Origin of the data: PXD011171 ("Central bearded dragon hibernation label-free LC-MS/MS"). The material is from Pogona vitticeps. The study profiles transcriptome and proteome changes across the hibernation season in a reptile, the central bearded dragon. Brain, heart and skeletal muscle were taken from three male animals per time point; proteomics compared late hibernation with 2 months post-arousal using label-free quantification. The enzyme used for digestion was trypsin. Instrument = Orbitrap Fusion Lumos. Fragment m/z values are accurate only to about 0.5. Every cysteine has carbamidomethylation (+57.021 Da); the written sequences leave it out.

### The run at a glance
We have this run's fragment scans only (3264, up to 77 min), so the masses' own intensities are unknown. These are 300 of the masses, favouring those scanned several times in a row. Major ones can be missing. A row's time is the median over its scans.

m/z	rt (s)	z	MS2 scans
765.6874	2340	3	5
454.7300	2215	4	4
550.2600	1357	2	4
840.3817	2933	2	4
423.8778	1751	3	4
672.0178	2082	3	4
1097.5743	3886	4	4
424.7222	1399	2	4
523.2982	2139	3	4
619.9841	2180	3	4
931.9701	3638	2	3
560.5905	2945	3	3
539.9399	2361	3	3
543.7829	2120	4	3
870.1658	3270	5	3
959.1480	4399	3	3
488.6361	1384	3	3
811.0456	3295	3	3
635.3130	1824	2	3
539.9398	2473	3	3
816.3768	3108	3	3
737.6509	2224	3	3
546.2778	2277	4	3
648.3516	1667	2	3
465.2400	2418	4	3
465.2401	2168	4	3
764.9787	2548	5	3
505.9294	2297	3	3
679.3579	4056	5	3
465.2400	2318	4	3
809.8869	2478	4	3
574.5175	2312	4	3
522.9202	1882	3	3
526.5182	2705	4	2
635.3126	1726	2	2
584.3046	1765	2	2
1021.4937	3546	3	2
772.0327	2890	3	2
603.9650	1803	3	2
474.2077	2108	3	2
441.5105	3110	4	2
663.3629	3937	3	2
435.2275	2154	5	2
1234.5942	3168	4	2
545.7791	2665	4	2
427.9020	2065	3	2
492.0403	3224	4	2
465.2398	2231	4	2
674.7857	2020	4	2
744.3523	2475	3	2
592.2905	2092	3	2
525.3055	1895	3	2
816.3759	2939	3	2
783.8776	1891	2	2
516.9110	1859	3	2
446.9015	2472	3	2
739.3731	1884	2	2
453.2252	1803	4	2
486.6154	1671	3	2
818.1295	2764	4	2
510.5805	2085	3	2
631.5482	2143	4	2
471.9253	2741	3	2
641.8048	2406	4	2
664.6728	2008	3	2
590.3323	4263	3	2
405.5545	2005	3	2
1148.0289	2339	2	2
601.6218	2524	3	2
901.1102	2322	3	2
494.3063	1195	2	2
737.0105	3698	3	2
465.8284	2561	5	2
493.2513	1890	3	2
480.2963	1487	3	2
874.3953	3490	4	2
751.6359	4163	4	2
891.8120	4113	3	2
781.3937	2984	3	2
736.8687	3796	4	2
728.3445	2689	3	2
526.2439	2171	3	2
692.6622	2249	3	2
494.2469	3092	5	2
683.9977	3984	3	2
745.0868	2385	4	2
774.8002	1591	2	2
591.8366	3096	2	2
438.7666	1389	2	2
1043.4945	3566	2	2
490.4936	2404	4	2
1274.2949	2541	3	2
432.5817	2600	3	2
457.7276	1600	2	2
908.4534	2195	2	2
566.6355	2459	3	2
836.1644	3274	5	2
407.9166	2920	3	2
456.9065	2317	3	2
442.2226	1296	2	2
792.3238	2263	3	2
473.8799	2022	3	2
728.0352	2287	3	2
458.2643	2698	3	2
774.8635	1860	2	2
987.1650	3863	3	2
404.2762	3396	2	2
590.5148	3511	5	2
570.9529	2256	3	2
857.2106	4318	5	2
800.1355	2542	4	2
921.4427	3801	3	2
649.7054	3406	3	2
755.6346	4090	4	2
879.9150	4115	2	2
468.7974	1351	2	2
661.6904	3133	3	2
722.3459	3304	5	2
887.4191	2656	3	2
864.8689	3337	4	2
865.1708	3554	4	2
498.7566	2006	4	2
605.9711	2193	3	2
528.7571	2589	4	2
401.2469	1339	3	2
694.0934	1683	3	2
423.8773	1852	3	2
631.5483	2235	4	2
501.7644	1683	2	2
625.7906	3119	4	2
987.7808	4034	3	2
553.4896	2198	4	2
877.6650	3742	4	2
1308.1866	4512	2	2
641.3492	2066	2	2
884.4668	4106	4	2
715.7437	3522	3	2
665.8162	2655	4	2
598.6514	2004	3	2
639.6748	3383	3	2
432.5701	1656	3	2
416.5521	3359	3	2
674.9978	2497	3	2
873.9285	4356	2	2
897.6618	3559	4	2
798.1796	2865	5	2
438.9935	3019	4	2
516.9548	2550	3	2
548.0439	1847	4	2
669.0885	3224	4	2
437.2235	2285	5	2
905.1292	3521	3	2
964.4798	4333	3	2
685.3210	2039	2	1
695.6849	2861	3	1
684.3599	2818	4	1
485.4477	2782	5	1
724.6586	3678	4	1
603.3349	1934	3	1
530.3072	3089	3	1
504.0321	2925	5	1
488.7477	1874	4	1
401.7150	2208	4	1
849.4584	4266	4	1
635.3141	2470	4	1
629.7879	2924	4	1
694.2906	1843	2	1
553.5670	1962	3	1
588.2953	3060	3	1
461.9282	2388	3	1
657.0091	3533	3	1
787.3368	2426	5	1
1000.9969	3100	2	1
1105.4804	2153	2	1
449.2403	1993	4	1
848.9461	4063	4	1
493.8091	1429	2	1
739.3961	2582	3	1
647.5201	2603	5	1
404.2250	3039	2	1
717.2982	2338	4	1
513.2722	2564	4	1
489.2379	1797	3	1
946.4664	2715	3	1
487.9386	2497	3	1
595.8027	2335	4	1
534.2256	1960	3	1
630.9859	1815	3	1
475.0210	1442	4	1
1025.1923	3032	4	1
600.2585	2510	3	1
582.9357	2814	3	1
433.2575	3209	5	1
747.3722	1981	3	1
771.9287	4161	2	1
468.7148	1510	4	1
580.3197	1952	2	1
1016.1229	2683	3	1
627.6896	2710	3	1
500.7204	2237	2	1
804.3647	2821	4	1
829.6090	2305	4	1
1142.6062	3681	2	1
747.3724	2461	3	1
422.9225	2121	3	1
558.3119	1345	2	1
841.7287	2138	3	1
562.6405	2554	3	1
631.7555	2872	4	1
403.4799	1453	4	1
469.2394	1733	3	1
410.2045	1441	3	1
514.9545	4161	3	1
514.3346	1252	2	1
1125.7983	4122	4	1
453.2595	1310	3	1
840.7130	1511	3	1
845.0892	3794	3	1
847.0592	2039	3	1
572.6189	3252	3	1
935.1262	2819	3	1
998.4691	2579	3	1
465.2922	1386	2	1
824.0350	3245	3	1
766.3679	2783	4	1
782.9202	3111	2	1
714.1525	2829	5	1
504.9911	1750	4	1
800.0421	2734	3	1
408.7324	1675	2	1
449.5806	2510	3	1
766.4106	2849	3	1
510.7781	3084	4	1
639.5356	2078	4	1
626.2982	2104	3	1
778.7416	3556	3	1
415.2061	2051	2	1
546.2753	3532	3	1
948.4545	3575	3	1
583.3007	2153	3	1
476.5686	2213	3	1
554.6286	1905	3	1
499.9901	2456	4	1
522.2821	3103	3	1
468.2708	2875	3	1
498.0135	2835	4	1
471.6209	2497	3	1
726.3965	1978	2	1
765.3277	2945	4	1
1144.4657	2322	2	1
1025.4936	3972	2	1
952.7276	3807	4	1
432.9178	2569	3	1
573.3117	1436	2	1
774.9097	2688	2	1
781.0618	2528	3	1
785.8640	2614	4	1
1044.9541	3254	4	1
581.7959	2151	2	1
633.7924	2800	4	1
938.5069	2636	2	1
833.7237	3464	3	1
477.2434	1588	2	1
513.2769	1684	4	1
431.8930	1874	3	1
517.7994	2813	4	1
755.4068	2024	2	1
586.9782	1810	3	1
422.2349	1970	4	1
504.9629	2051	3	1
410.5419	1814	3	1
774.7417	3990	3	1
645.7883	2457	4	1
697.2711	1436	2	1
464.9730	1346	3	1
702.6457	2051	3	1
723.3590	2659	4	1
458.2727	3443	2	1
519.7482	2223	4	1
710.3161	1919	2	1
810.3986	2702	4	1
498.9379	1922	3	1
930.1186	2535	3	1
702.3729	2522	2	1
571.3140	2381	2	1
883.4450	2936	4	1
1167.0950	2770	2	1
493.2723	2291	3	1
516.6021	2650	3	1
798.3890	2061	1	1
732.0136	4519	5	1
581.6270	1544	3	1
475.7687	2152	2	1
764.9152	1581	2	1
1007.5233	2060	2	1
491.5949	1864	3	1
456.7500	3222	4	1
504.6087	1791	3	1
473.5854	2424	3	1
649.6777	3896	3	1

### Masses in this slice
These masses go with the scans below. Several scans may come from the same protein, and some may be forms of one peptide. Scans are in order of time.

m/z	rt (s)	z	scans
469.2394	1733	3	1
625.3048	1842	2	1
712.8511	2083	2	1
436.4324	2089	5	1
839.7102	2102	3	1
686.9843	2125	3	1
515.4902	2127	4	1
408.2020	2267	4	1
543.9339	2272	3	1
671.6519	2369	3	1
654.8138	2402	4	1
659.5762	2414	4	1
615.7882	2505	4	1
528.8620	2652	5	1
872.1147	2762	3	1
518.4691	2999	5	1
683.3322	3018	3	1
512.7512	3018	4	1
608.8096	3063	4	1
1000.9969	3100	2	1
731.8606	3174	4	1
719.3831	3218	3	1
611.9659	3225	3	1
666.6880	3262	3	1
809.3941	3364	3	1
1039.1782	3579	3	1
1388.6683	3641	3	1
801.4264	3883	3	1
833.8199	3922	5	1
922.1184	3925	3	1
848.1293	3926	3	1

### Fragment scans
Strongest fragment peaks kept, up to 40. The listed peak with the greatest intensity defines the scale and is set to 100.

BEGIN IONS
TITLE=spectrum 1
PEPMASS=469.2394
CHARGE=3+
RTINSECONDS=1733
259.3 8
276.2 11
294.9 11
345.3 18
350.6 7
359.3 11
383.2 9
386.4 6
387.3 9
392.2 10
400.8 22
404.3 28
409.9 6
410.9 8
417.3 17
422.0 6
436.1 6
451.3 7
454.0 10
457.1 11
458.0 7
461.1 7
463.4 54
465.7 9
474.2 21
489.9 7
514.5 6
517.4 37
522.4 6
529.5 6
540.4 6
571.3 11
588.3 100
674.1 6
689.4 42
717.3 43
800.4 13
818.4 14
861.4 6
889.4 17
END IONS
Assignments:
276.2 → y2 +TR
404.3 → y3 +K
517.4 → y4 +L
689.4 → y6 +TA
345.3 → y6^2+
417.3 → y11^3+
474.2 → b4
717.3 → b6 +NE
889.4 → b8 +TA
387.3 → y3-NH3
457.1 → b4-NH3
294.9 → b5^2+ or y5^2+
359.3 → b3 or b6^2+
400.8 → b7-H2O^2+ or y7-H2O^2+
571.3 → b5-NH3 or y5-NH3
588.3 → y5 or b5
800.4 → b7-H2O or y7-H2O
818.4 → y7 or b7
463.4 → precursor-H2O^3+
Suggested sequence: RSDDNETALKTR, secure, 99%
From: Adenylate kinase 2, mitochondrial (AK2, A0A6J0U8C5)

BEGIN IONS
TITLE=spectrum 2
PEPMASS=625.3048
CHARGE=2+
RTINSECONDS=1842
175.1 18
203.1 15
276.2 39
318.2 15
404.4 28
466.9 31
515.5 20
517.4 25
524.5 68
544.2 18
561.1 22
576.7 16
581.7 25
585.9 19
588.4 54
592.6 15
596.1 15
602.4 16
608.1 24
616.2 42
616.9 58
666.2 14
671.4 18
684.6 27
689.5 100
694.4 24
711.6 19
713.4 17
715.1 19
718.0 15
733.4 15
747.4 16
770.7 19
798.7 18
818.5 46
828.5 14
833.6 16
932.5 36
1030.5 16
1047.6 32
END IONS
Relative to scan 1, this peptide measures about 156.10 Da lighter. Recurring here: scan 1's y2, y3, y4 and y6. Moved by the same mass: scan 1's b4 to 318.2 (b3 here), b6 to 561.1 (b5 here), b8 to 733.4 (b7 here).
Assignments:
276.2 → y2 +TR
404.4 → y3 +K
517.4 → y4 +L
588.4 → y5 +A
689.5 → y6 +T
818.5 → y7 +E
932.5 → y8 +N
466.9 → y8^2+
1047.6 → y9 +D
524.5 → y9^2+
203.1 → b2 +SD
318.2 → b3 +D
561.1 → b5 +NE
733.4 → b7 +TA
671.4 → y6-H2O
1030.5 → y9-NH3
544.2 → b5-NH3
828.5 → b8-H2O
175.1 → y1 or a2
616.2 → precursor-H2O^2+
Suggested sequence: SDDNETALKTR, secure, 99%
From: Adenylate kinase 2, mitochondrial (AK2, A0A6J0U8C5)

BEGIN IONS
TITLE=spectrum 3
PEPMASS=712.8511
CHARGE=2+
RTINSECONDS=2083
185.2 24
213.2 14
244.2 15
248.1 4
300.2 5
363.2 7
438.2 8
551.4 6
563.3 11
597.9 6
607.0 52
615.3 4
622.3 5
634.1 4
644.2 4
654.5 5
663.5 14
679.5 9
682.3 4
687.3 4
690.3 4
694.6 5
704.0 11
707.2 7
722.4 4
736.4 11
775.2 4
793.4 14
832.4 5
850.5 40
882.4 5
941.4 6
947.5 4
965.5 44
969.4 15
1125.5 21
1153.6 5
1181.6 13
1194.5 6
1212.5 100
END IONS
Assignments:
244.2 → y2 +PK
438.2 → y4 +GH
551.4 → y5 +L
622.3 → y6 +A
679.5 → y7 +G
736.4 → y8 +G
793.4 → y9 +G
850.5 → y10 +G
965.5 → y11 +D
1125.5 → y12 +C
563.3 → y12^2+
1212.5 → y13 +S
607.0 → y13^2+
663.5 → y14^2+ +I
213.2 → b2 +VI
300.2 → b3 +S
1181.6 → b13
363.2 → y3-H2O
832.4 → y10-H2O
947.5 → y11-H2O
1194.5 → y13-H2O
597.9 → y13-H2O^2+
654.5 → y14-H2O^2+
969.4 → b11-H2O
185.2 → a2
1153.6 → a13
704.0 → precursor-H2O^2+
Suggested sequence: VISCDGGGGALGHPK, secure, 99%
From: NADH dehydrogenase [ubiquinone] iron-sulfur protein 6, mitochondrial (NDUFS6, A0A6J0TWA4)

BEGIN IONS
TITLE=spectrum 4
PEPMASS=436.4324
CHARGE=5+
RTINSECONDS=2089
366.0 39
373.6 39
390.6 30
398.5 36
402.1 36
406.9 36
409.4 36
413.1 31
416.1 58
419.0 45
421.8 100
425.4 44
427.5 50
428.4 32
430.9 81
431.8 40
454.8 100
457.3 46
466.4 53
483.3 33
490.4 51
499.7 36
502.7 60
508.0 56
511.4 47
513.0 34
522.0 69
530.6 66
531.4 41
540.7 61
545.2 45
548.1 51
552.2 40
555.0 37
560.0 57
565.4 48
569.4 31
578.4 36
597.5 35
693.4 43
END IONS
Assignments: none
Suggested sequence: no confident match

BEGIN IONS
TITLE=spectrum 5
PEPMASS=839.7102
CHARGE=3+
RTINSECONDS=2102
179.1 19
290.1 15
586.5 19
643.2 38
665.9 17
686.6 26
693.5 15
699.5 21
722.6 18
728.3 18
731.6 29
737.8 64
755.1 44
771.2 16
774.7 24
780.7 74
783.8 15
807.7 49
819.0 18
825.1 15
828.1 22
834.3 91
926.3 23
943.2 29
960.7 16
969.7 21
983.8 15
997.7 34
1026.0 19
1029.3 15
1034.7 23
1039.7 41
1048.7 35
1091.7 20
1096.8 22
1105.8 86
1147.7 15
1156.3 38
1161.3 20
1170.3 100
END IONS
Assignments:
179.1 → y1 +C
586.5 → b10^2+
686.6 → b12^2+ +LS
755.1 → b13^2+ +H
783.8 → b14^2+ +G
926.3 → b19^2+
969.7 → b20^2+ +S
997.7 → b21^2+ +G
665.9 → b21^3+
1048.7 → b22^2+ +T
699.5 → b22^3+
1105.8 → b23^2+ +N
737.8 → b23^3+
1170.3 → b24^2+ +E
780.7 → b24^3+
290.1 → y2-H2O
960.7 → b20-H2O^2+
1039.7 → b22-H2O^2+
643.2 → b5 or b11^2+
Suggested sequence: TDRRNEQTGLLSHGGGGGGSGTNEC, probable, 90%
From: Basal cell adhesion molecule (BCAM, A0ABM5ETE6)

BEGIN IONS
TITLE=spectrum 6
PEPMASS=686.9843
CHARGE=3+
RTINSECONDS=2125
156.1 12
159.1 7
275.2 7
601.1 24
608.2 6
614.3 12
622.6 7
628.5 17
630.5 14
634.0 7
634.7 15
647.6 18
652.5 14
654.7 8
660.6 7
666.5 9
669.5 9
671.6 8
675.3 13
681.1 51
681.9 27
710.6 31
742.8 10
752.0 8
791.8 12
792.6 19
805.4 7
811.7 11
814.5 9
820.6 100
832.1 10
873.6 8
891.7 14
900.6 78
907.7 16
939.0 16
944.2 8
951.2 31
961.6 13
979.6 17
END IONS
Assignments:
156.1 → y1 +H
814.5 → y6
961.6 → y7 +F
630.5 → y10^2+ +GLQ
710.6 → y11^2+ +C
791.8 → y12^2+ +Y
820.6 → y13^2+ +G
900.6 → y14^2+ +C
951.2 → y15^2+ +T
979.6 → y16^2+ +G
159.1 → b2 +TG
275.2 → y2-H2O
614.3 → b11-H2O^2+
681.1 → precursor-H2O^3+
Suggested sequence: TGTCGYCGLQFKQKHHH, secure, 99%
From: NADH dehydrogenase [ubiquinone] iron-sulfur protein 6, mitochondrial (NDUFS6, A0A6J0TWA4)

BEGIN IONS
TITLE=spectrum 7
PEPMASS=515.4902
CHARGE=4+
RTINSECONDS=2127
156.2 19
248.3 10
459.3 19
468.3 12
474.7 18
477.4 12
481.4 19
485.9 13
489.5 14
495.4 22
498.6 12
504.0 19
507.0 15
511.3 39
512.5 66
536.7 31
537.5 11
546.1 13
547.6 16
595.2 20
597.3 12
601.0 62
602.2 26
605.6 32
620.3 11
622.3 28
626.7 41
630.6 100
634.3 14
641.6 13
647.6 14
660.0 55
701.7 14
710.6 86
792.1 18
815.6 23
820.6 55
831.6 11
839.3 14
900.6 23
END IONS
The same neutral mass as scan 6, at another charge and at about the same time. Shared peaks include scan 6's y1, y10^2+, y11^2+, y12^2+, y13^2+ and y14^2+.
Assignments:
156.2 → y1 +H
481.4 → y7^2+
630.6 → y10^2+ +GLQ
710.6 → y11^2+ +C
792.1 → y12^2+ +Y
820.6 → y13^2+ +G
547.6 → y13^3+
900.6 → y14^2+ +C
601.0 → y14^3+
485.9 → b9^2+
815.6 → b14^2+
622.3 → b6-H2O
839.3 → b8-H2O
511.3 → precursor-H2O^4+
Suggested sequence: TGTCGYCGLQFKQKHHH, secure, 99%
From: NADH dehydrogenase [ubiquinone] iron-sulfur protein 6, mitochondrial (NDUFS6, A0A6J0TWA4)

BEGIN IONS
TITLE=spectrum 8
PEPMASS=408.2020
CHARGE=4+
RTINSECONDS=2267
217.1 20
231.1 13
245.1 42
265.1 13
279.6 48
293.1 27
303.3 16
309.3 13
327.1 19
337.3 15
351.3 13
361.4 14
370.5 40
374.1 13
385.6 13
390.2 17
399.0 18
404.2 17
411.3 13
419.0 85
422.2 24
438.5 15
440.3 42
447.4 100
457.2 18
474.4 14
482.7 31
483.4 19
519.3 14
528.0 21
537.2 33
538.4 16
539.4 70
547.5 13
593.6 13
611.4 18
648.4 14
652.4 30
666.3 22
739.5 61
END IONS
Assignments:
303.3 → y2 +RK
440.3 → y3 +H
539.4 → y4 +V
652.4 → y5 +I
739.5 → y6 +S
370.5 → y6^2+
419.0 → y7^2+ +P
279.6 → y7^3+
447.4 → y8^2+ +G
482.7 → y9^2+ +A
547.5 → y10^2+ +E
245.1 → b2 +DE
537.2 → b4 +YE
666.3 → b5 +E
217.1 → a2
538.4 → b4 isotope
Suggested sequence: DEYEEAGPSIVHRK, secure, 99%
From: a variant or close relative of Actin, alpha cardiac muscle 1 (ACTC1, A0A6J0T933)

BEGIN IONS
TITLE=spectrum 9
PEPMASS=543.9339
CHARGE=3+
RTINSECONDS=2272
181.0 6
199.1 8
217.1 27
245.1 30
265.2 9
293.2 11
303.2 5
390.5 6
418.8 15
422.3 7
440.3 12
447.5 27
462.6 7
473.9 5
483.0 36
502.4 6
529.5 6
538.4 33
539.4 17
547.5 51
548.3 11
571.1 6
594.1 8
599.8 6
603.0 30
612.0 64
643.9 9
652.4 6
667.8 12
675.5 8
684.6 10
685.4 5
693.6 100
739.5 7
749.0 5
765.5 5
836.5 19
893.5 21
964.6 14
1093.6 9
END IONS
The same neutral mass as scan 8, at another charge and at about the same time. Recurring here: that scan's y3, y4, y5, y6, y7^2+, y8^2+, y9^2+ and y10^2+.
Assignments:
303.2 → y2 +RK
440.3 → y3 +H
539.4 → y4 +V
652.4 → y5 +I
739.5 → y6 +S
836.5 → y7 +P
418.8 → y7^2+
893.5 → y8 +G
447.5 → y8^2+
964.6 → y9 +A
483.0 → y9^2+
1093.6 → y10 +E
547.5 → y10^2+
612.0 → y11^2+ +E
693.6 → y12^2+ +Y
462.6 → y12^3+
245.1 → b2 +DE
422.3 → y3-H2O
473.9 → y9-H2O^2+
603.0 → y11-H2O^2+
684.6 → y12-H2O^2+
749.0 → y13-H2O^2+
217.1 → a2
Suggested sequence: DEYEEAGPSIVHRK, secure, 99%
From: a variant or close relative of Actin, alpha cardiac muscle 1 (ACTC1, A0A6J0T933)

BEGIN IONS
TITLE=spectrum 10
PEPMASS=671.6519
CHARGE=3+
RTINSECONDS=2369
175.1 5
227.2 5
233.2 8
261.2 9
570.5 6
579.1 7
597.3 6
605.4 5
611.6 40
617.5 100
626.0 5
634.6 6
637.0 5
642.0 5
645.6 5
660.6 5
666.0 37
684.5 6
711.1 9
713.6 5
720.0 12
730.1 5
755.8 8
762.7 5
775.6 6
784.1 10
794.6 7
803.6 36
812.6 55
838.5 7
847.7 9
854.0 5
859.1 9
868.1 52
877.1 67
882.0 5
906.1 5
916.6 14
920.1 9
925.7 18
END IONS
Assignments:
175.1 → y1 +R
570.5 → y9^2+
684.5 → y11^2+ +VE
720.0 → y12^2+ +A
755.8 → y13^2+ +A
784.1 → y14^2+ +G
812.6 → y15^2+ +G
877.1 → y16^2+ +E
925.7 → y17^2+ +P
617.5 → y17^3+
261.2 → b2 +YP
642.0 → b13^2+
920.1 → b17^2+
626.0 → y10-H2O^2+
711.1 → y12-H2O^2+
803.6 → y15-H2O^2+
868.1 → y16-H2O^2+
916.6 → y17-H2O^2+
233.2 → a2
666.0 → precursor-H2O^3+
Suggested sequence: YPEGGAAVESSSFDRRER, secure, 99%
From: SAFB-like transcription modulator isoform X1 (SLTM, A0A6J0SVM1)

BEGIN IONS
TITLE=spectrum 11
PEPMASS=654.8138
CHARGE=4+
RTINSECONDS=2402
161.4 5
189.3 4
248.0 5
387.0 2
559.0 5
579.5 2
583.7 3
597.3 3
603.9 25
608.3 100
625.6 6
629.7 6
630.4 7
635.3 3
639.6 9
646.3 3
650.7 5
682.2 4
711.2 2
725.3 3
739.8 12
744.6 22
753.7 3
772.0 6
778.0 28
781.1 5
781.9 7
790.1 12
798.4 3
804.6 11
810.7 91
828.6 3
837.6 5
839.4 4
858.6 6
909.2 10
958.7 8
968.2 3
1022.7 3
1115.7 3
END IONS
Assignments:
597.3 → y8^2+
739.8 → y11^2+ +GQV
790.1 → y12^2+ +T
909.2 → y14^2+ +TH
958.7 → y15^2+ +V
639.6 → y15^3+
1022.7 → y16^2+ +K
682.2 → y16^3+
1115.7 → y18^2+ +GE
778.0 → y19^3+ +T
Suggested sequence: TSPTGEKVTHTGQVYEEYDYRR, secure, 99%
From: NADH dehydrogenase [ubiquinone] iron-sulfur protein 6, mitochondrial (NDUFS6, A0A6J0TWA4)

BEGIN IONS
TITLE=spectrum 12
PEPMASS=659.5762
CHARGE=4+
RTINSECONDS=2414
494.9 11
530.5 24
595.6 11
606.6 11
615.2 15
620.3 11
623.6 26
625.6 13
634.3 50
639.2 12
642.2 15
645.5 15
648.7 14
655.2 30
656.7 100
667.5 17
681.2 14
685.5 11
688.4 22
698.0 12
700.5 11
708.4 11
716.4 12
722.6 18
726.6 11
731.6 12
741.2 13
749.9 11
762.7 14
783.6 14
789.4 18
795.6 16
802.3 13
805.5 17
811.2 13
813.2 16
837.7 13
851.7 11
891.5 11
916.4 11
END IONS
Assignments:
688.4 → y6
789.4 → y7 +T
811.2 → y14^2+
655.2 → precursor-H2O^4+
Suggested sequence: GKIAVTESGATCQSWAAQTPHAHAR, probable, 90%
From: Plasminogen (LOC110087374, A0ABM5FZ67)

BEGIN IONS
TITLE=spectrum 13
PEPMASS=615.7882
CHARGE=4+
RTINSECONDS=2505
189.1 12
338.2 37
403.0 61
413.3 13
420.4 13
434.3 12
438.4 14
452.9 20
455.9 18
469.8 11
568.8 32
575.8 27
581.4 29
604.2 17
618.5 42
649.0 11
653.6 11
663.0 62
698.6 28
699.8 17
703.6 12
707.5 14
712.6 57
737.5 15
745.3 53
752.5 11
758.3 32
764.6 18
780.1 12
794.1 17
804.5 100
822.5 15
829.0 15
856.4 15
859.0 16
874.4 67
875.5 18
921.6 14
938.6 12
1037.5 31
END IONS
Assignments:
338.2 → y2 +YR
745.3 → y5 +EYD
874.4 → y6 +E
1037.5 → y7 +Y
568.8 → y8^2+ +V
758.3 → y19^3+
189.1 → b2 +TS
663.0 → b13^2+
712.6 → b14^2+ +V
794.1 → b15^2+ +Y
856.4 → y6-H2O
703.6 → b14-H2O^2+ or y11-NH3^2+
875.5 → y6 isotope
Suggested sequence: TSPTGEKVTHTGQVYEEYDYR, probable, 90%
From: NADH dehydrogenase [ubiquinone] iron-sulfur protein 6, mitochondrial (NDUFS6, A0A6J0TWA4)

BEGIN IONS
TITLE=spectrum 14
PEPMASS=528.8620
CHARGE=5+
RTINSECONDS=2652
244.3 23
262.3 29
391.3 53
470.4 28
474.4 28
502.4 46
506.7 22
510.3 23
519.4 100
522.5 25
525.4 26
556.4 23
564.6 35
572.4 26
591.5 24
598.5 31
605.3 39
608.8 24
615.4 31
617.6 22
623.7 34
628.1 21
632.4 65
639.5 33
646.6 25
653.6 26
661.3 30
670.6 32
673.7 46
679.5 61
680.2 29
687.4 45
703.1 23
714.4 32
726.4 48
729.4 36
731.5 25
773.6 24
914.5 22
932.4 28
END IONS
Assignments: none
Suggested sequence: unassigned

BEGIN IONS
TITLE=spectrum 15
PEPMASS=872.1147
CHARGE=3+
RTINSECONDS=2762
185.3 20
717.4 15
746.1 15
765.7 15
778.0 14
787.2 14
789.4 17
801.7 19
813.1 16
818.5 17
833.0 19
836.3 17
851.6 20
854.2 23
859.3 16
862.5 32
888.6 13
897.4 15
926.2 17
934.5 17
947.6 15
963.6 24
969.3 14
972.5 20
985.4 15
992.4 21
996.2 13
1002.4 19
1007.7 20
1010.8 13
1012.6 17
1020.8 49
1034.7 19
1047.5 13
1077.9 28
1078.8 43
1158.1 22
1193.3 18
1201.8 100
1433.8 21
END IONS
Compared with scan 3, the neutral mass is about 1189.63 Da heavier. Shifted by that mass, divided by the ion's charge: scan 3's y2 to 1433.8 (y12 here), y12^2+ to 1158.1 (y22^2+ here), y13^2+ to 1201.8 (y23^2+ here).
Assignments:
1433.8 → y12
717.4 → y12^2+
963.6 → y18^2+
992.4 → y19^2+ +G
1020.8 → y20^2+ +G
1077.9 → y21^2+ +D
1158.1 → y22^2+ +C
1201.8 → y23^2+ +S
801.7 → y23^3+
926.2 → y17-H2O^2+
969.3 → b11-H2O
996.2 → b20-H2O^2+
185.3 → a2
Suggested sequence: VISCDGGGGALGHPKVYINLDKDTK, probable, 90%
From: NADH dehydrogenase [ubiquinone] iron-sulfur protein 6, mitochondrial (NDUFS6, A0A6J0TWA4)

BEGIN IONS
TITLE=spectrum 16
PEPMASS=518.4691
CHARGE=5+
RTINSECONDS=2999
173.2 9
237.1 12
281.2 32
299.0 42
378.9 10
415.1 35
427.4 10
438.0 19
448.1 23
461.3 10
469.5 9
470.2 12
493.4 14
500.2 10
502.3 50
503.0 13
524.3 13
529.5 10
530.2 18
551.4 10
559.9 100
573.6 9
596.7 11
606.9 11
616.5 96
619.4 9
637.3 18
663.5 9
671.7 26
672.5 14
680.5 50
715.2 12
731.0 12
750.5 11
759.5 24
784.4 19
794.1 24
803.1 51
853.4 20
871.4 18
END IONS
Assignments:
461.3 → y4
438.0 → y8^2+
502.3 → y9^2+ +E
559.9 → y10^2+ +D
616.5 → y11^2+ +I
680.5 → y12^2+ +Q
731.0 → y13^2+ +T
759.5 → y14^2+ +G
803.1 → y15^2+ +S
573.6 → y16^3+ +L
493.4 → b4
637.3 → b6 +SG
784.4 → b7 +F
871.4 → b8 +S
619.4 → b6-H2O
853.4 → b8-H2O
Suggested sequence: NLHQSGFSLSGTQIDEGIRSASKR, secure, 99%
From: Dihydropyrimidinase-related protein 3 isoform X1 (DPYSL3, A0A6J0UNJ9)

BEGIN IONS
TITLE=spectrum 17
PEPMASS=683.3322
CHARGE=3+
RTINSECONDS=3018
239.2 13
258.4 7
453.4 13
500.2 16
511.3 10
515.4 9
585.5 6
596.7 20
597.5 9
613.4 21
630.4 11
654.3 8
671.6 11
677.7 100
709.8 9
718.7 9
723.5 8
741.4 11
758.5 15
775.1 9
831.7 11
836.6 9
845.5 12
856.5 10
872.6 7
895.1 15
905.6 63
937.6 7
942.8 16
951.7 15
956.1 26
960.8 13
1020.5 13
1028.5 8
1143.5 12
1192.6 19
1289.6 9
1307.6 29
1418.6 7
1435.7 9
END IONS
Assignments:
515.4 → y4
258.4 → y4^2+
630.4 → y5 +D
758.5 → y6 +Q
453.4 → y7^2+ +F
1020.5 → y8 +D
1192.6 → y10 +GD
596.7 → y10^2+
1307.6 → y11 +D
654.3 → y11^2+
1435.7 → y12 +Q
718.7 → y12^2+
775.1 → y13^2+ +I
956.1 → y16^2+ +TFN
239.2 → b2 +HT
500.2 → b4 +FN
741.4 → b6 +IQ
856.5 → b7 +D
1028.5 → b9 +GD
1143.5 → b10 +D
1418.6 → b12 +FQ
845.5 → b14^2+ +DR
895.1 → b15^2+ +V
951.7 → b16^2+ +L
723.5 → b6-H2O
836.6 → b14-H2O^2+
585.5 → a5
613.4 → b5 or y5-NH3
905.6 → y7 or y15^2+
677.7 → precursor-H2O^3+
Suggested sequence: HTFNIQDGDDFQDRVLK, secure, 99%
From: Thioredoxin, mitochondrial isoform X1 (TXN2, A0ABM5GEU5)

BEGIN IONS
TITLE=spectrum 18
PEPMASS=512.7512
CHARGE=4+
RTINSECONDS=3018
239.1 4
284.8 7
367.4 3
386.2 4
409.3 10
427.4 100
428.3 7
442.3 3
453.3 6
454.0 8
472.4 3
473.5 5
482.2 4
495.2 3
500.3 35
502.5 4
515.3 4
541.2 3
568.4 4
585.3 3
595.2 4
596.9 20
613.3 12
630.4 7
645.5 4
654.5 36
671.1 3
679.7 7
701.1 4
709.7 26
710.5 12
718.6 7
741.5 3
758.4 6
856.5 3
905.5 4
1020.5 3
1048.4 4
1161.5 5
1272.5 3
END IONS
Same neutral mass as scan 17, in a different charge state and at about the same time. Recurring here: scan 17's y4, y5, y6, y7^2+, y8, y10^2+, y11^2+ and y12^2+.
Assignments:
515.3 → y4
630.4 → y5 +D
758.4 → y6 +Q
453.3 → y7^2+ +F
1020.5 → y8 +D
568.4 → y9^2+ +D
596.9 → y10^2+ +G
654.5 → y11^2+ +D
718.6 → y12^2+ +Q
239.1 → b2 +HT
386.2 → b3 +F
500.3 → b4 +N
613.3 → b5 +I
856.5 → b7 +QD
482.2 → b4-H2O
595.2 → b5-H2O
1272.5 → b11-H2O
585.3 → a5
709.7 → b12^2+ or y12-H2O^2+
Suggested sequence: HTFNIQDGDDFQDRVLK, secure, 99%
From: Thioredoxin, mitochondrial isoform X1 (TXN2, A0ABM5GEU5)

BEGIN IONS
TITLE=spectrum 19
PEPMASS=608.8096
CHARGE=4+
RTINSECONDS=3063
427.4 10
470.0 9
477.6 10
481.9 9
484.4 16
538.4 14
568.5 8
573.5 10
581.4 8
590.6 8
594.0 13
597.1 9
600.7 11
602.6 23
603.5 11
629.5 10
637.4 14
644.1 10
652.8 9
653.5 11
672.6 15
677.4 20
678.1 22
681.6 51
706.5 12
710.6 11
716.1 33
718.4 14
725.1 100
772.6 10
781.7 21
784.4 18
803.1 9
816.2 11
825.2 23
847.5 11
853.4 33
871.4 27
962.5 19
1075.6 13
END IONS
Compared with scan 16, the neutral mass is about 156.10 Da lighter. Shared peaks include scan 16's b6, b7 and b8. Shifted by that mass, divided by the ion's charge: scan 16's y10^2+ to 481.9 (y9^2+ here), y11^2+ to 538.4 (y10^2+ here), y12^2+ to 602.6 (y11^2+ here), y13^2+ to 652.8 (y12^2+ here), y14^2+ to 681.6 (y13^2+ here).
Assignments:
718.4 → y7
847.5 → y8 +E
962.5 → y9 +D
481.9 → y9^2+
1075.6 → y10 +I
538.4 → y10^2+
602.6 → y11^2+ +Q
652.8 → y12^2+ +T
681.6 → y13^2+ +G
725.1 → y14^2+ +S
781.7 → y15^2+ +L
825.2 → y16^2+ +S
637.4 → b6
784.4 → b7 +F
871.4 → b8 +S
853.4 → b8-H2O
Suggested sequence: NLHQSGFSLSGTQIDEGIRSASK, secure, 99%
From: Dihydropyrimidinase-related protein 3 isoform X1 (DPYSL3, A0A6J0UNJ9)

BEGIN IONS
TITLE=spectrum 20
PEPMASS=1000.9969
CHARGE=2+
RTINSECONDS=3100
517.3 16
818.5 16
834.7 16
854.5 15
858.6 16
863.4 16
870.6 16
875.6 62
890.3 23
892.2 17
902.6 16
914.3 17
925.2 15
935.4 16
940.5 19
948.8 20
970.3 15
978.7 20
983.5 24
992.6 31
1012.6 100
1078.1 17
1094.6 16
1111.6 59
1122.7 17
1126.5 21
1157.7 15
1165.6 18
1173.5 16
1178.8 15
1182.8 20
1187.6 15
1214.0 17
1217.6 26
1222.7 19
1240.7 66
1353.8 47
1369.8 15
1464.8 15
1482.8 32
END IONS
Assignments:
517.3 → y4
818.5 → y7 +TEA
875.6 → y8 +G
1012.6 → y9 +H
1111.6 → y10 +V
1240.7 → y11 +E
1353.8 → y12 +L
1482.8 → y13 +E
892.2 → y16^2+ +GGW
935.4 → y17^2+ +S
890.3 → b8
1126.5 → b10 +VH
1094.6 → y10-NH3
1222.7 → y11-H2O
1464.8 → y13-H2O
1165.6 → b11-H2O
854.5 → y15-H2O^2+ or b16-H2O^2+
863.4 → y15^2+ or b16^2+
Suggested sequence: MSGGWELEVHGTEAKLTR, secure, 99%
From: Complement component 1 Q subcomponent-binding protein, mitochondrial (C1QBP, A0A6J0T656)

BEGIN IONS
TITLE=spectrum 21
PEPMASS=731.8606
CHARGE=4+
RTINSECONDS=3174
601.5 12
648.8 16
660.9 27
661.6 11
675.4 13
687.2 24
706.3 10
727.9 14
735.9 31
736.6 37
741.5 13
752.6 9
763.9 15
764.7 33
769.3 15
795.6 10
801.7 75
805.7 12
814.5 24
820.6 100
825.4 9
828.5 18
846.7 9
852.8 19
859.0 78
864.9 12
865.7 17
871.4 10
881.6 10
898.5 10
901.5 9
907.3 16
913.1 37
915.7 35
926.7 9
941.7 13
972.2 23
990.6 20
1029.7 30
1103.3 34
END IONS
Assignments:
763.9 → y16^2+
814.5 → y17^2+ +T
864.9 → y18^2+ +T
915.7 → y19^2+ +T
972.2 → y20^2+ +L
1029.7 → y21^2+ +D
1103.3 → y22^2+ +F
735.9 → y22^3+
913.1 → y27^3+
Suggested sequence: GMYDGPVFDLTTTPKGGTPAGSTRGSPTR, probable, 90%
From: Dihydropyrimidinase-related protein 3 isoform X1 (DPYSL3, A0A6J0UNJ9)

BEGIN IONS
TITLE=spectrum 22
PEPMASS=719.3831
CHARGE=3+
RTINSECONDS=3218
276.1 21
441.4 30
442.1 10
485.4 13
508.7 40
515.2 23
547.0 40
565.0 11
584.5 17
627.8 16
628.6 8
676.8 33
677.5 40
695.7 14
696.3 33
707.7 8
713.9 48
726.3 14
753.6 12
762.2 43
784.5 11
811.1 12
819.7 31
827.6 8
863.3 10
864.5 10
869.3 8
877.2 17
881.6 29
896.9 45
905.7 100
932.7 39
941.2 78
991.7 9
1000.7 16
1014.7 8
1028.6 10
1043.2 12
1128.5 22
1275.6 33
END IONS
Assignments:
485.4 → y4
584.5 → y5 +V
784.5 → y7 +SI
881.6 → y8 +P
441.4 → y8^2+
1028.6 → y9 +F
726.3 → y13^2+
762.2 → y14^2+ +A
508.7 → y14^3+
819.7 → y15^2+ +D
547.0 → y15^3+
877.2 → y16^2+ +D
905.7 → y17^2+ +G
941.2 → y18^2+ +A
627.8 → y18^3+
1014.7 → y19^2+ +F
676.8 → y19^3+
1043.2 → y20^2+ +G
276.1 → b3 +AGF
515.2 → b11^2+
1128.5 → b12 +V
565.0 → b12^2+
1275.6 → b13 +F
991.7 → b20^2+
827.6 → b17-H2O^2+
Suggested sequence: AGFAGDDAPRAVFPSIVGRPR, secure, 99%
From: Actin, alpha cardiac muscle 1 (ACTC1, A0A6J0T933)

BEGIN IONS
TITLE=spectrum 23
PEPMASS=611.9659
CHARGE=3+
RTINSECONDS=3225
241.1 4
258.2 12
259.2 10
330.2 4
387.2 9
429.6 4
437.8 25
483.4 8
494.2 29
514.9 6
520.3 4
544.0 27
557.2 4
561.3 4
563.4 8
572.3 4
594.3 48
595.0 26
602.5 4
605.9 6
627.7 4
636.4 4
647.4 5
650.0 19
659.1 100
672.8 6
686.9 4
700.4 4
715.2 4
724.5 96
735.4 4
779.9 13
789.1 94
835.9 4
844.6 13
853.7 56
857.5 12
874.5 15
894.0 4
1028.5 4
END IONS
Assignments:
561.3 → y4
874.5 → y7 +PTD
437.8 → y7^2+
494.2 → y8^2+ +I
544.0 → y9^2+ +V
594.3 → y10^2+ +T
659.1 → y11^2+ +E
724.5 → y12^2+ +M
789.1 → y13^2+ +E
853.7 → y14^2+ +E
258.2 → b3 +GAE
387.2 → b4 +E
647.4 → b6 +ME
686.9 → b13^2+
857.5 → y7-NH3
650.0 → y11-H2O^2+
779.9 → y13-H2O^2+
844.6 → y14-H2O^2+
Suggested sequence: GAEEMETVIPTDVMRR, secure, 99%
From: protein deglycase (PARK7, A0A6J0U6X8)

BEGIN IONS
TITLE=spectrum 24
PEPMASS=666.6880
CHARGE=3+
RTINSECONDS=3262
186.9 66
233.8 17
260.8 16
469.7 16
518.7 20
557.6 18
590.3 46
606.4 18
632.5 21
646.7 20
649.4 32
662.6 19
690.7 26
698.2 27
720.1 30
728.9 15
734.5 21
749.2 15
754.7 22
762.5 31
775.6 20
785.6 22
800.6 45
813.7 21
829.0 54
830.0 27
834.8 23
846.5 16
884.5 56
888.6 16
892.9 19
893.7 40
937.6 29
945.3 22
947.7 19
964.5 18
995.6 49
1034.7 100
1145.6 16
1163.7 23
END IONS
Assignments:
557.6 → y5
800.6 → y8 +GAD
937.6 → y9 +H
469.7 → y9^2+
1034.7 → y10 +P
1163.7 → y11 +E
646.7 → y12^2+ +K
720.1 → y13^2+ +F
785.6 → y14^2+ +M
829.0 → y15^2+ +S
892.9 → y16^2+ +Q
964.5 → b8
813.7 → b15^2+
1145.6 → y11-H2O
Suggested sequence: NVQSMFKEPHGADIALLK, secure, 99%
From: Plasminogen (LOC110087374, A0ABM5FZ67)

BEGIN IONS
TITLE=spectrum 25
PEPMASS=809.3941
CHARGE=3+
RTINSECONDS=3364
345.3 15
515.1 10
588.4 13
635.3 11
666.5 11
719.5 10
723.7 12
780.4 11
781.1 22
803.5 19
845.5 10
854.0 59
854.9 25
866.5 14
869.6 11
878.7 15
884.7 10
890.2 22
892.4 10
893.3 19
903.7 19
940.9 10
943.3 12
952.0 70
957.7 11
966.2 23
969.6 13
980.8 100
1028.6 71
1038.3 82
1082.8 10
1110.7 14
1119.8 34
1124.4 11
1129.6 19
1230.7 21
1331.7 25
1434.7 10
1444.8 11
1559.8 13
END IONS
Relative to scan 21, the neutral mass is about 498.25 Da lighter. Moved by the same mass, divided by the ion's charge: that scan's y19^2+ to 666.5 (y14^2+ here), y21^2+ to 780.4 (y16^2+ here), y22^2+ to 854.0 (y17^2+ here).
Assignments:
588.4 → y6
1028.6 → y11
1129.6 → y12 +T
1230.7 → y13 +T
1331.7 → y14 +T
666.5 → y14^2+
1444.8 → y15 +L
1559.8 → y16 +D
780.4 → y16^2+
854.0 → y17^2+ +F
903.7 → y18^2+ +V
952.0 → y19^2+ +P
635.3 → y19^3+
980.8 → y20^2+ +G
1038.3 → y21^2+ +D
1119.8 → y22^2+ +Y
869.6 → b17^2+
1110.7 → y22-H2O^2+
345.3 → y7^2+ or y3-H2O
Suggested sequence: GMYDGPVFDLTTTPKGGTPAGSTR, secure, 99%
From: Dihydropyrimidinase-related protein 3 isoform X1 (DPYSL3, A0A6J0UNJ9)

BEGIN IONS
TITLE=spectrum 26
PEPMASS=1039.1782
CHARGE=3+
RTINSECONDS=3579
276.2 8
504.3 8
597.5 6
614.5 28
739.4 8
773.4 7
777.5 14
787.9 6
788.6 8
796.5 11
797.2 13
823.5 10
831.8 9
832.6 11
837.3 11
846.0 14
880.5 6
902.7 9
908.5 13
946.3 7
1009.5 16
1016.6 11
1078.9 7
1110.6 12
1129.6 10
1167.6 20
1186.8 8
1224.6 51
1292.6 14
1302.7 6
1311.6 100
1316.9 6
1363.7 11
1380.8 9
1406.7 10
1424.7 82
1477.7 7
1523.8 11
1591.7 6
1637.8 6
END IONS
Assignments:
614.5 → y6
777.5 → y7 +Y
908.5 → y8 +M
1009.5 → y9 +T
1110.6 → y10 +T
1167.6 → y11 +G
1224.6 → y12 +G
1311.6 → y13 +S
1424.7 → y14 +L
1523.8 → y15 +V
1637.8 → y16 +N
276.2 → b2 +CD
504.3 → b4 +ID
773.4 → b6 +IR
1016.6 → b8 +KD
1129.6 → b9 +L
1292.6 → b10 +Y
1477.7 → b12 +AN
739.4 → b12^2+
1591.7 → b13 +N
796.5 → b13^2+
846.0 → b14^2+ +V
902.7 → b15^2+ +L
946.3 → b16^2+ +S
597.5 → y6-NH3
1363.7 → b11 or y25^2+
Suggested sequence: CDIDIRKDLYANNVLSGGTTMYPGIGDR selected as M+1, probable, 90%
From: a variant or close relative of Actin, alpha cardiac muscle 1 (ACTC1, A0A6J0T933)

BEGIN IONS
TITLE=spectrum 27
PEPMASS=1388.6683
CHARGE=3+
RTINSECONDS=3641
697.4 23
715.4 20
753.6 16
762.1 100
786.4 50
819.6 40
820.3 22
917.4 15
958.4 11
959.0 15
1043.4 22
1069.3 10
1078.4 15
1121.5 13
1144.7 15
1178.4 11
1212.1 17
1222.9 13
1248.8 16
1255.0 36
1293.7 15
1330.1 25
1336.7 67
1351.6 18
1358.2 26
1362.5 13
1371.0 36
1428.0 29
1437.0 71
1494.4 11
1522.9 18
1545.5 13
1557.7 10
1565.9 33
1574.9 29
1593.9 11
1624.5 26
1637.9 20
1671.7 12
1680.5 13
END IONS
Assignments:
697.4 → y6
1522.9 → y14
1637.9 → y15 +D
819.6 → y15^2+
1043.4 → y20^2+
1078.4 → y21^2+ +A
1222.9 → y23^2+ +CK
1178.4 → b23^2+
1336.7 → y12-H2O
1593.9 → y31-H2O^2+
1255.0 → b25-H2O^2+
762.1 → y14^2+ or y22^3+
Suggested sequence: M(ox)ADEEIAALVVDN(deam)GSGMCKAGFAGDDAPRAVFPSIVGRPR, outside chance, 30%; MADEEIAALVVDN(deam)GSGM(ox)CKAGFAGDDAPRAVFPSIVGRPR, outside chance, 20%; other, uncertain, 50%
The doubt is over which residue is modified.
From: a variant or close relative of Actin, alpha cardiac muscle 1 (ACTC1, A0A6J0T933), if the peptide is right

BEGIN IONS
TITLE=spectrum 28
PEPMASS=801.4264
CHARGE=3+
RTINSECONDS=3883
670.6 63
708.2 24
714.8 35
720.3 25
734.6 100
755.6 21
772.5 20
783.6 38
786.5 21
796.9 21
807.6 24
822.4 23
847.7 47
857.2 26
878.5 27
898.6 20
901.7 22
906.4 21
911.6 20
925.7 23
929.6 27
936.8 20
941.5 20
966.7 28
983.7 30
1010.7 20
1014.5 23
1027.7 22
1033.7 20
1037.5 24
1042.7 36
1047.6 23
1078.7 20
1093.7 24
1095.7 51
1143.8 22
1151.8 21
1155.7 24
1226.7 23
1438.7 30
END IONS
Assignments:
734.6 → y6
1047.6 → y9 +TVI
783.6 → y13^2+
911.6 → y16^2+ +KGA
966.7 → b10
1095.7 → b11 +E
1226.7 → b12 +M
1078.7 → b11-NH3
847.7 → y15^2+ or y7
Suggested sequence: ALVILAKGAEEMETVIPTDVM(ox)R, probable, 90%
From: protein deglycase (PARK7, A0A6J0U6X8)

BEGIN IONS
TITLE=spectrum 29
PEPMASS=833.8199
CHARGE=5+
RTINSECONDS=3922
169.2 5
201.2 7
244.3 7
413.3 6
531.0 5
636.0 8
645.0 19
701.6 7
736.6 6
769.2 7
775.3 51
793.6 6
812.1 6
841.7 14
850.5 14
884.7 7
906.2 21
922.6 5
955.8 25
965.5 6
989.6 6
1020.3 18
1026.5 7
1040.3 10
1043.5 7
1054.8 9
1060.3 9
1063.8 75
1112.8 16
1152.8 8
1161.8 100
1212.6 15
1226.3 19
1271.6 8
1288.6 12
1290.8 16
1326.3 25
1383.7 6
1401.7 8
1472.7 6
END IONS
Compared with scan 3, this peptide measures about 2740.38 Da heavier. The peaks in common include scan 3's y2, y10, y11 and y13.
Assignments:
244.3 → y2 +PK
850.5 → y10
965.5 → y11 +D
1212.6 → y13 +SC
841.7 → y17^2+
906.2 → y18^2+ +E
955.8 → y19^2+ +V
1020.3 → y20^2+ +E
1063.8 → y21^2+ +S
1112.8 → y22^2+ +V
1161.8 → y23^2+ +P
1226.3 → y24^2+ +E
1290.8 → y25^2+ +E
1326.3 → y26^2+ +A
884.7 → y26^3+
989.6 → b8
531.0 → b9^2+ +A
1288.6 → b11 +ID
645.0 → b11^2+
1401.7 → b12 +L
701.6 → b12^2+
922.6 → b16^2+
1152.8 → y23-H2O^2+
1043.5 → b9-NH3
1271.6 → b11-NH3
636.0 → b11-H2O^2+
1383.7 → b12-H2O
Suggested sequence: QKEVNENFAIDLIAEEPVSEVETRVISCDGGGGALGHPK, secure, 99%
From: NADH dehydrogenase [ubiquinone] iron-sulfur protein 6, mitochondrial (NDUFS6, A0A6J0TWA4)

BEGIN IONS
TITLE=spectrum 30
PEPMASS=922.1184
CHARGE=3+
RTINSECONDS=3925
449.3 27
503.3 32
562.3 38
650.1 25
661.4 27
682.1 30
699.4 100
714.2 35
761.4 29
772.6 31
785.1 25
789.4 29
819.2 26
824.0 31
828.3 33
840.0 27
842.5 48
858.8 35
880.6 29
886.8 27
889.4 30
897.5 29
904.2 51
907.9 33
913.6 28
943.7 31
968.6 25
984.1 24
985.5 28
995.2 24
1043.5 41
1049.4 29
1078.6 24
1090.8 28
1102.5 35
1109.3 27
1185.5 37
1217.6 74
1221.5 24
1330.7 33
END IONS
Assignments:
503.3 → y4
699.4 → y6 +PV
828.3 → y7 +E
1102.5 → y9 +CN
1217.6 → y10 +D
1330.7 → y11 +L
842.5 → y14^2+ +PQQ
449.3 → b3 +YVW
562.3 → b4 +L
661.4 → b5 +V
785.1 → y13-H2O^2+
897.5 → y15-H2O^2+
Suggested sequence: YVWLVYEQPQQLDCNEPVLTNR, secure, 99%
From: Phosphatidylethanolamine-binding protein 1 (PEBP1, A0A6J0SCF1)

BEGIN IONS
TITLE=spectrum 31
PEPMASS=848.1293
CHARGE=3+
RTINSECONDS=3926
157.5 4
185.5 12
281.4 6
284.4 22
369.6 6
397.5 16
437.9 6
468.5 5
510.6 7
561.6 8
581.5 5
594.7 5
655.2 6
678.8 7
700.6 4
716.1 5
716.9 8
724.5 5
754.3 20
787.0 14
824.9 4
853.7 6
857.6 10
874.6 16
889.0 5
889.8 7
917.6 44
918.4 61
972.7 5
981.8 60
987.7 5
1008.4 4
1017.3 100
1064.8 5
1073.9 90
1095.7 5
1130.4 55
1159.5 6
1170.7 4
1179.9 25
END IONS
Relative to scan 23, this peptide measures about 708.49 Da heavier. Recurring here: scan 23's y4, y7, y7^2+, y10^2+, y12^2+ and y14^2+. Moved by the same mass: scan 23's b4 to 1095.7 (b11 here).
Assignments:
561.6 → y4
281.4 → y4^2+
874.6 → y7 +PTD
437.9 → y7^2+
987.7 → y8 +I
594.7 → y10^2+ +TV
724.5 → y12^2+ +ME
853.7 → y14^2+ +EE
889.0 → y15^2+ +A
917.6 → y16^2+ +G
981.8 → y17^2+ +K
1017.3 → y18^2+ +A
1073.9 → y19^2+ +L
1130.4 → y20^2+ +I
1179.9 → y21^2+ +V
787.0 → y21^3+
824.9 → y22^3+ +L
185.5 → b2 +AL
284.4 → b3 +V
397.5 → b4 +I
510.6 → b5 +L
581.5 → b6 +A
1095.7 → b11
857.6 → y7-NH3
972.7 → y17-H2O^2+
1008.4 → y18-H2O^2+
1064.8 → y19-H2O^2+
369.6 → a4
Suggested sequence: ALVILAKGAEEMETVIPTDVMRR, secure, 99%
From: protein deglycase (PARK7, A0A6J0U6X8)

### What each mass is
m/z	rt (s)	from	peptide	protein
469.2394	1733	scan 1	RSDDNETALKTR	AK2
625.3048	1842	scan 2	SDDNETALKTR	AK2
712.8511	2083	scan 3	VISCDGGGGALGHPK	NDUFS6
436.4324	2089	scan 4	unknown	-
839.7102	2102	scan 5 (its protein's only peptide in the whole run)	TDRRNEQTGLLSHGGGGGGSGTNEC	BCAM (rests on one peptide)
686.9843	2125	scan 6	TGTCGYCGLQFKQKHHH	NDUFS6
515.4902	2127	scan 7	TGTCGYCGLQFKQKHHH	NDUFS6
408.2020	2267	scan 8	DEYEEAGPSIVHRK	a variant or close relative of ACTC1
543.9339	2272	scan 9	DEYEEAGPSIVHRK	a variant or close relative of ACTC1
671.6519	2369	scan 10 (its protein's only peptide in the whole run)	YPEGGAAVESSSFDRRER	SLTM (rests on one peptide)
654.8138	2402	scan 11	TSPTGEKVTHTGQVYEEYDYRR	NDUFS6
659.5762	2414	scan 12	GKIAVTESGATCQSWAAQTPHAHAR	Plasminogen (A0ABM5FZ67)
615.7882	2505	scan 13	TSPTGEKVTHTGQVYEEYDYR	NDUFS6
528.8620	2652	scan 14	unknown	-
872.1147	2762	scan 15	VISCDGGGGALGHPKVYINLDKDTK	NDUFS6
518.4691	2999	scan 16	NLHQSGFSLSGTQIDEGIRSASKR	DPYSL3
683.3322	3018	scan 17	HTFNIQDGDDFQDRVLK	TXN2
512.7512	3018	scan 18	HTFNIQDGDDFQDRVLK	TXN2
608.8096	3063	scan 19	NLHQSGFSLSGTQIDEGIRSASK	DPYSL3
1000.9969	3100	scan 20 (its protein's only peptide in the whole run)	MSGGWELEVHGTEAKLTR	C1QBP (rests on one peptide)
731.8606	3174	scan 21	GMYDGPVFDLTTTPKGGTPAGSTRGSPTR	DPYSL3
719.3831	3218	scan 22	AGFAGDDAPRAVFPSIVGRPR	ACTC1
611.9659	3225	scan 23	GAEEMETVIPTDVMRR	PARK7
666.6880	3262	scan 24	NVQSMFKEPHGADIALLK	Plasminogen (A0ABM5FZ67)
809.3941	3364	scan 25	GMYDGPVFDLTTTPKGGTPAGSTR	DPYSL3
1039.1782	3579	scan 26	CDIDIRKDLYANNVLSGGTTMYPGIGDR selected as M+1	a variant or close relative of ACTC1
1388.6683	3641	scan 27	M(ox)ADEEIAALVVDN(deam)GSGMCKAGFAGDDAPRAVFPSIVGRPR (only a guess)	a variant or close relative of ACTC1, if the peptide is right
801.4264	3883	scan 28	ALVILAKGAEEMETVIPTDVM(ox)R	PARK7
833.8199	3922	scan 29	QKEVNENFAIDLIAEEPVSEVETRVISCDGGGGALGHPK	NDUFS6
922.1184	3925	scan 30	YVWLVYEQPQQLDCNEPVLTNR	PEBP1
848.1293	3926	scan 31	ALVILAKGAEEMETVIPTDVMRR	PARK7

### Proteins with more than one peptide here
- Scans 1 and 2: 2 peptides of Adenylate kinase 2, mitochondrial (AK2, A0A6J0U8C5). These scans cover residues 180-191 of its 244 residues.
- Scans 3, 6, 7, 11, 13, 15 and 29: 6 peptides of NADH dehydrogenase [ubiquinone] iron-sulfur protein 6, mitochondrial (NDUFS6, A0A6J0TWA4). These scans cover residues 40-61 and 68-133 of its 133 residues.
- Scans 8, 9, 22 and 26: 3 peptides of Actin, alpha cardiac muscle 1 (ACTC1, A0A6J0T933) or of its close relatives. Scan 27 may belong here too.
- Scans 12 and 24: 2 peptides of Plasminogen (LOC110087374, A0ABM5FZ67). These scans cover residues 285-309 and 655-672 of its 812 residues.
- Scans 16, 19, 21 and 25: 4 peptides of Dihydropyrimidinase-related protein 3 isoform X1 (DPYSL3, A0A6J0UNJ9). These scans cover residues 598-626 and 633-656 of its 671 residues.
- Scans 23, 28 and 31: 3 peptides of protein deglycase (PARK7, A0A6J0U6X8). These scans cover residues 6-28 of its 189 residues.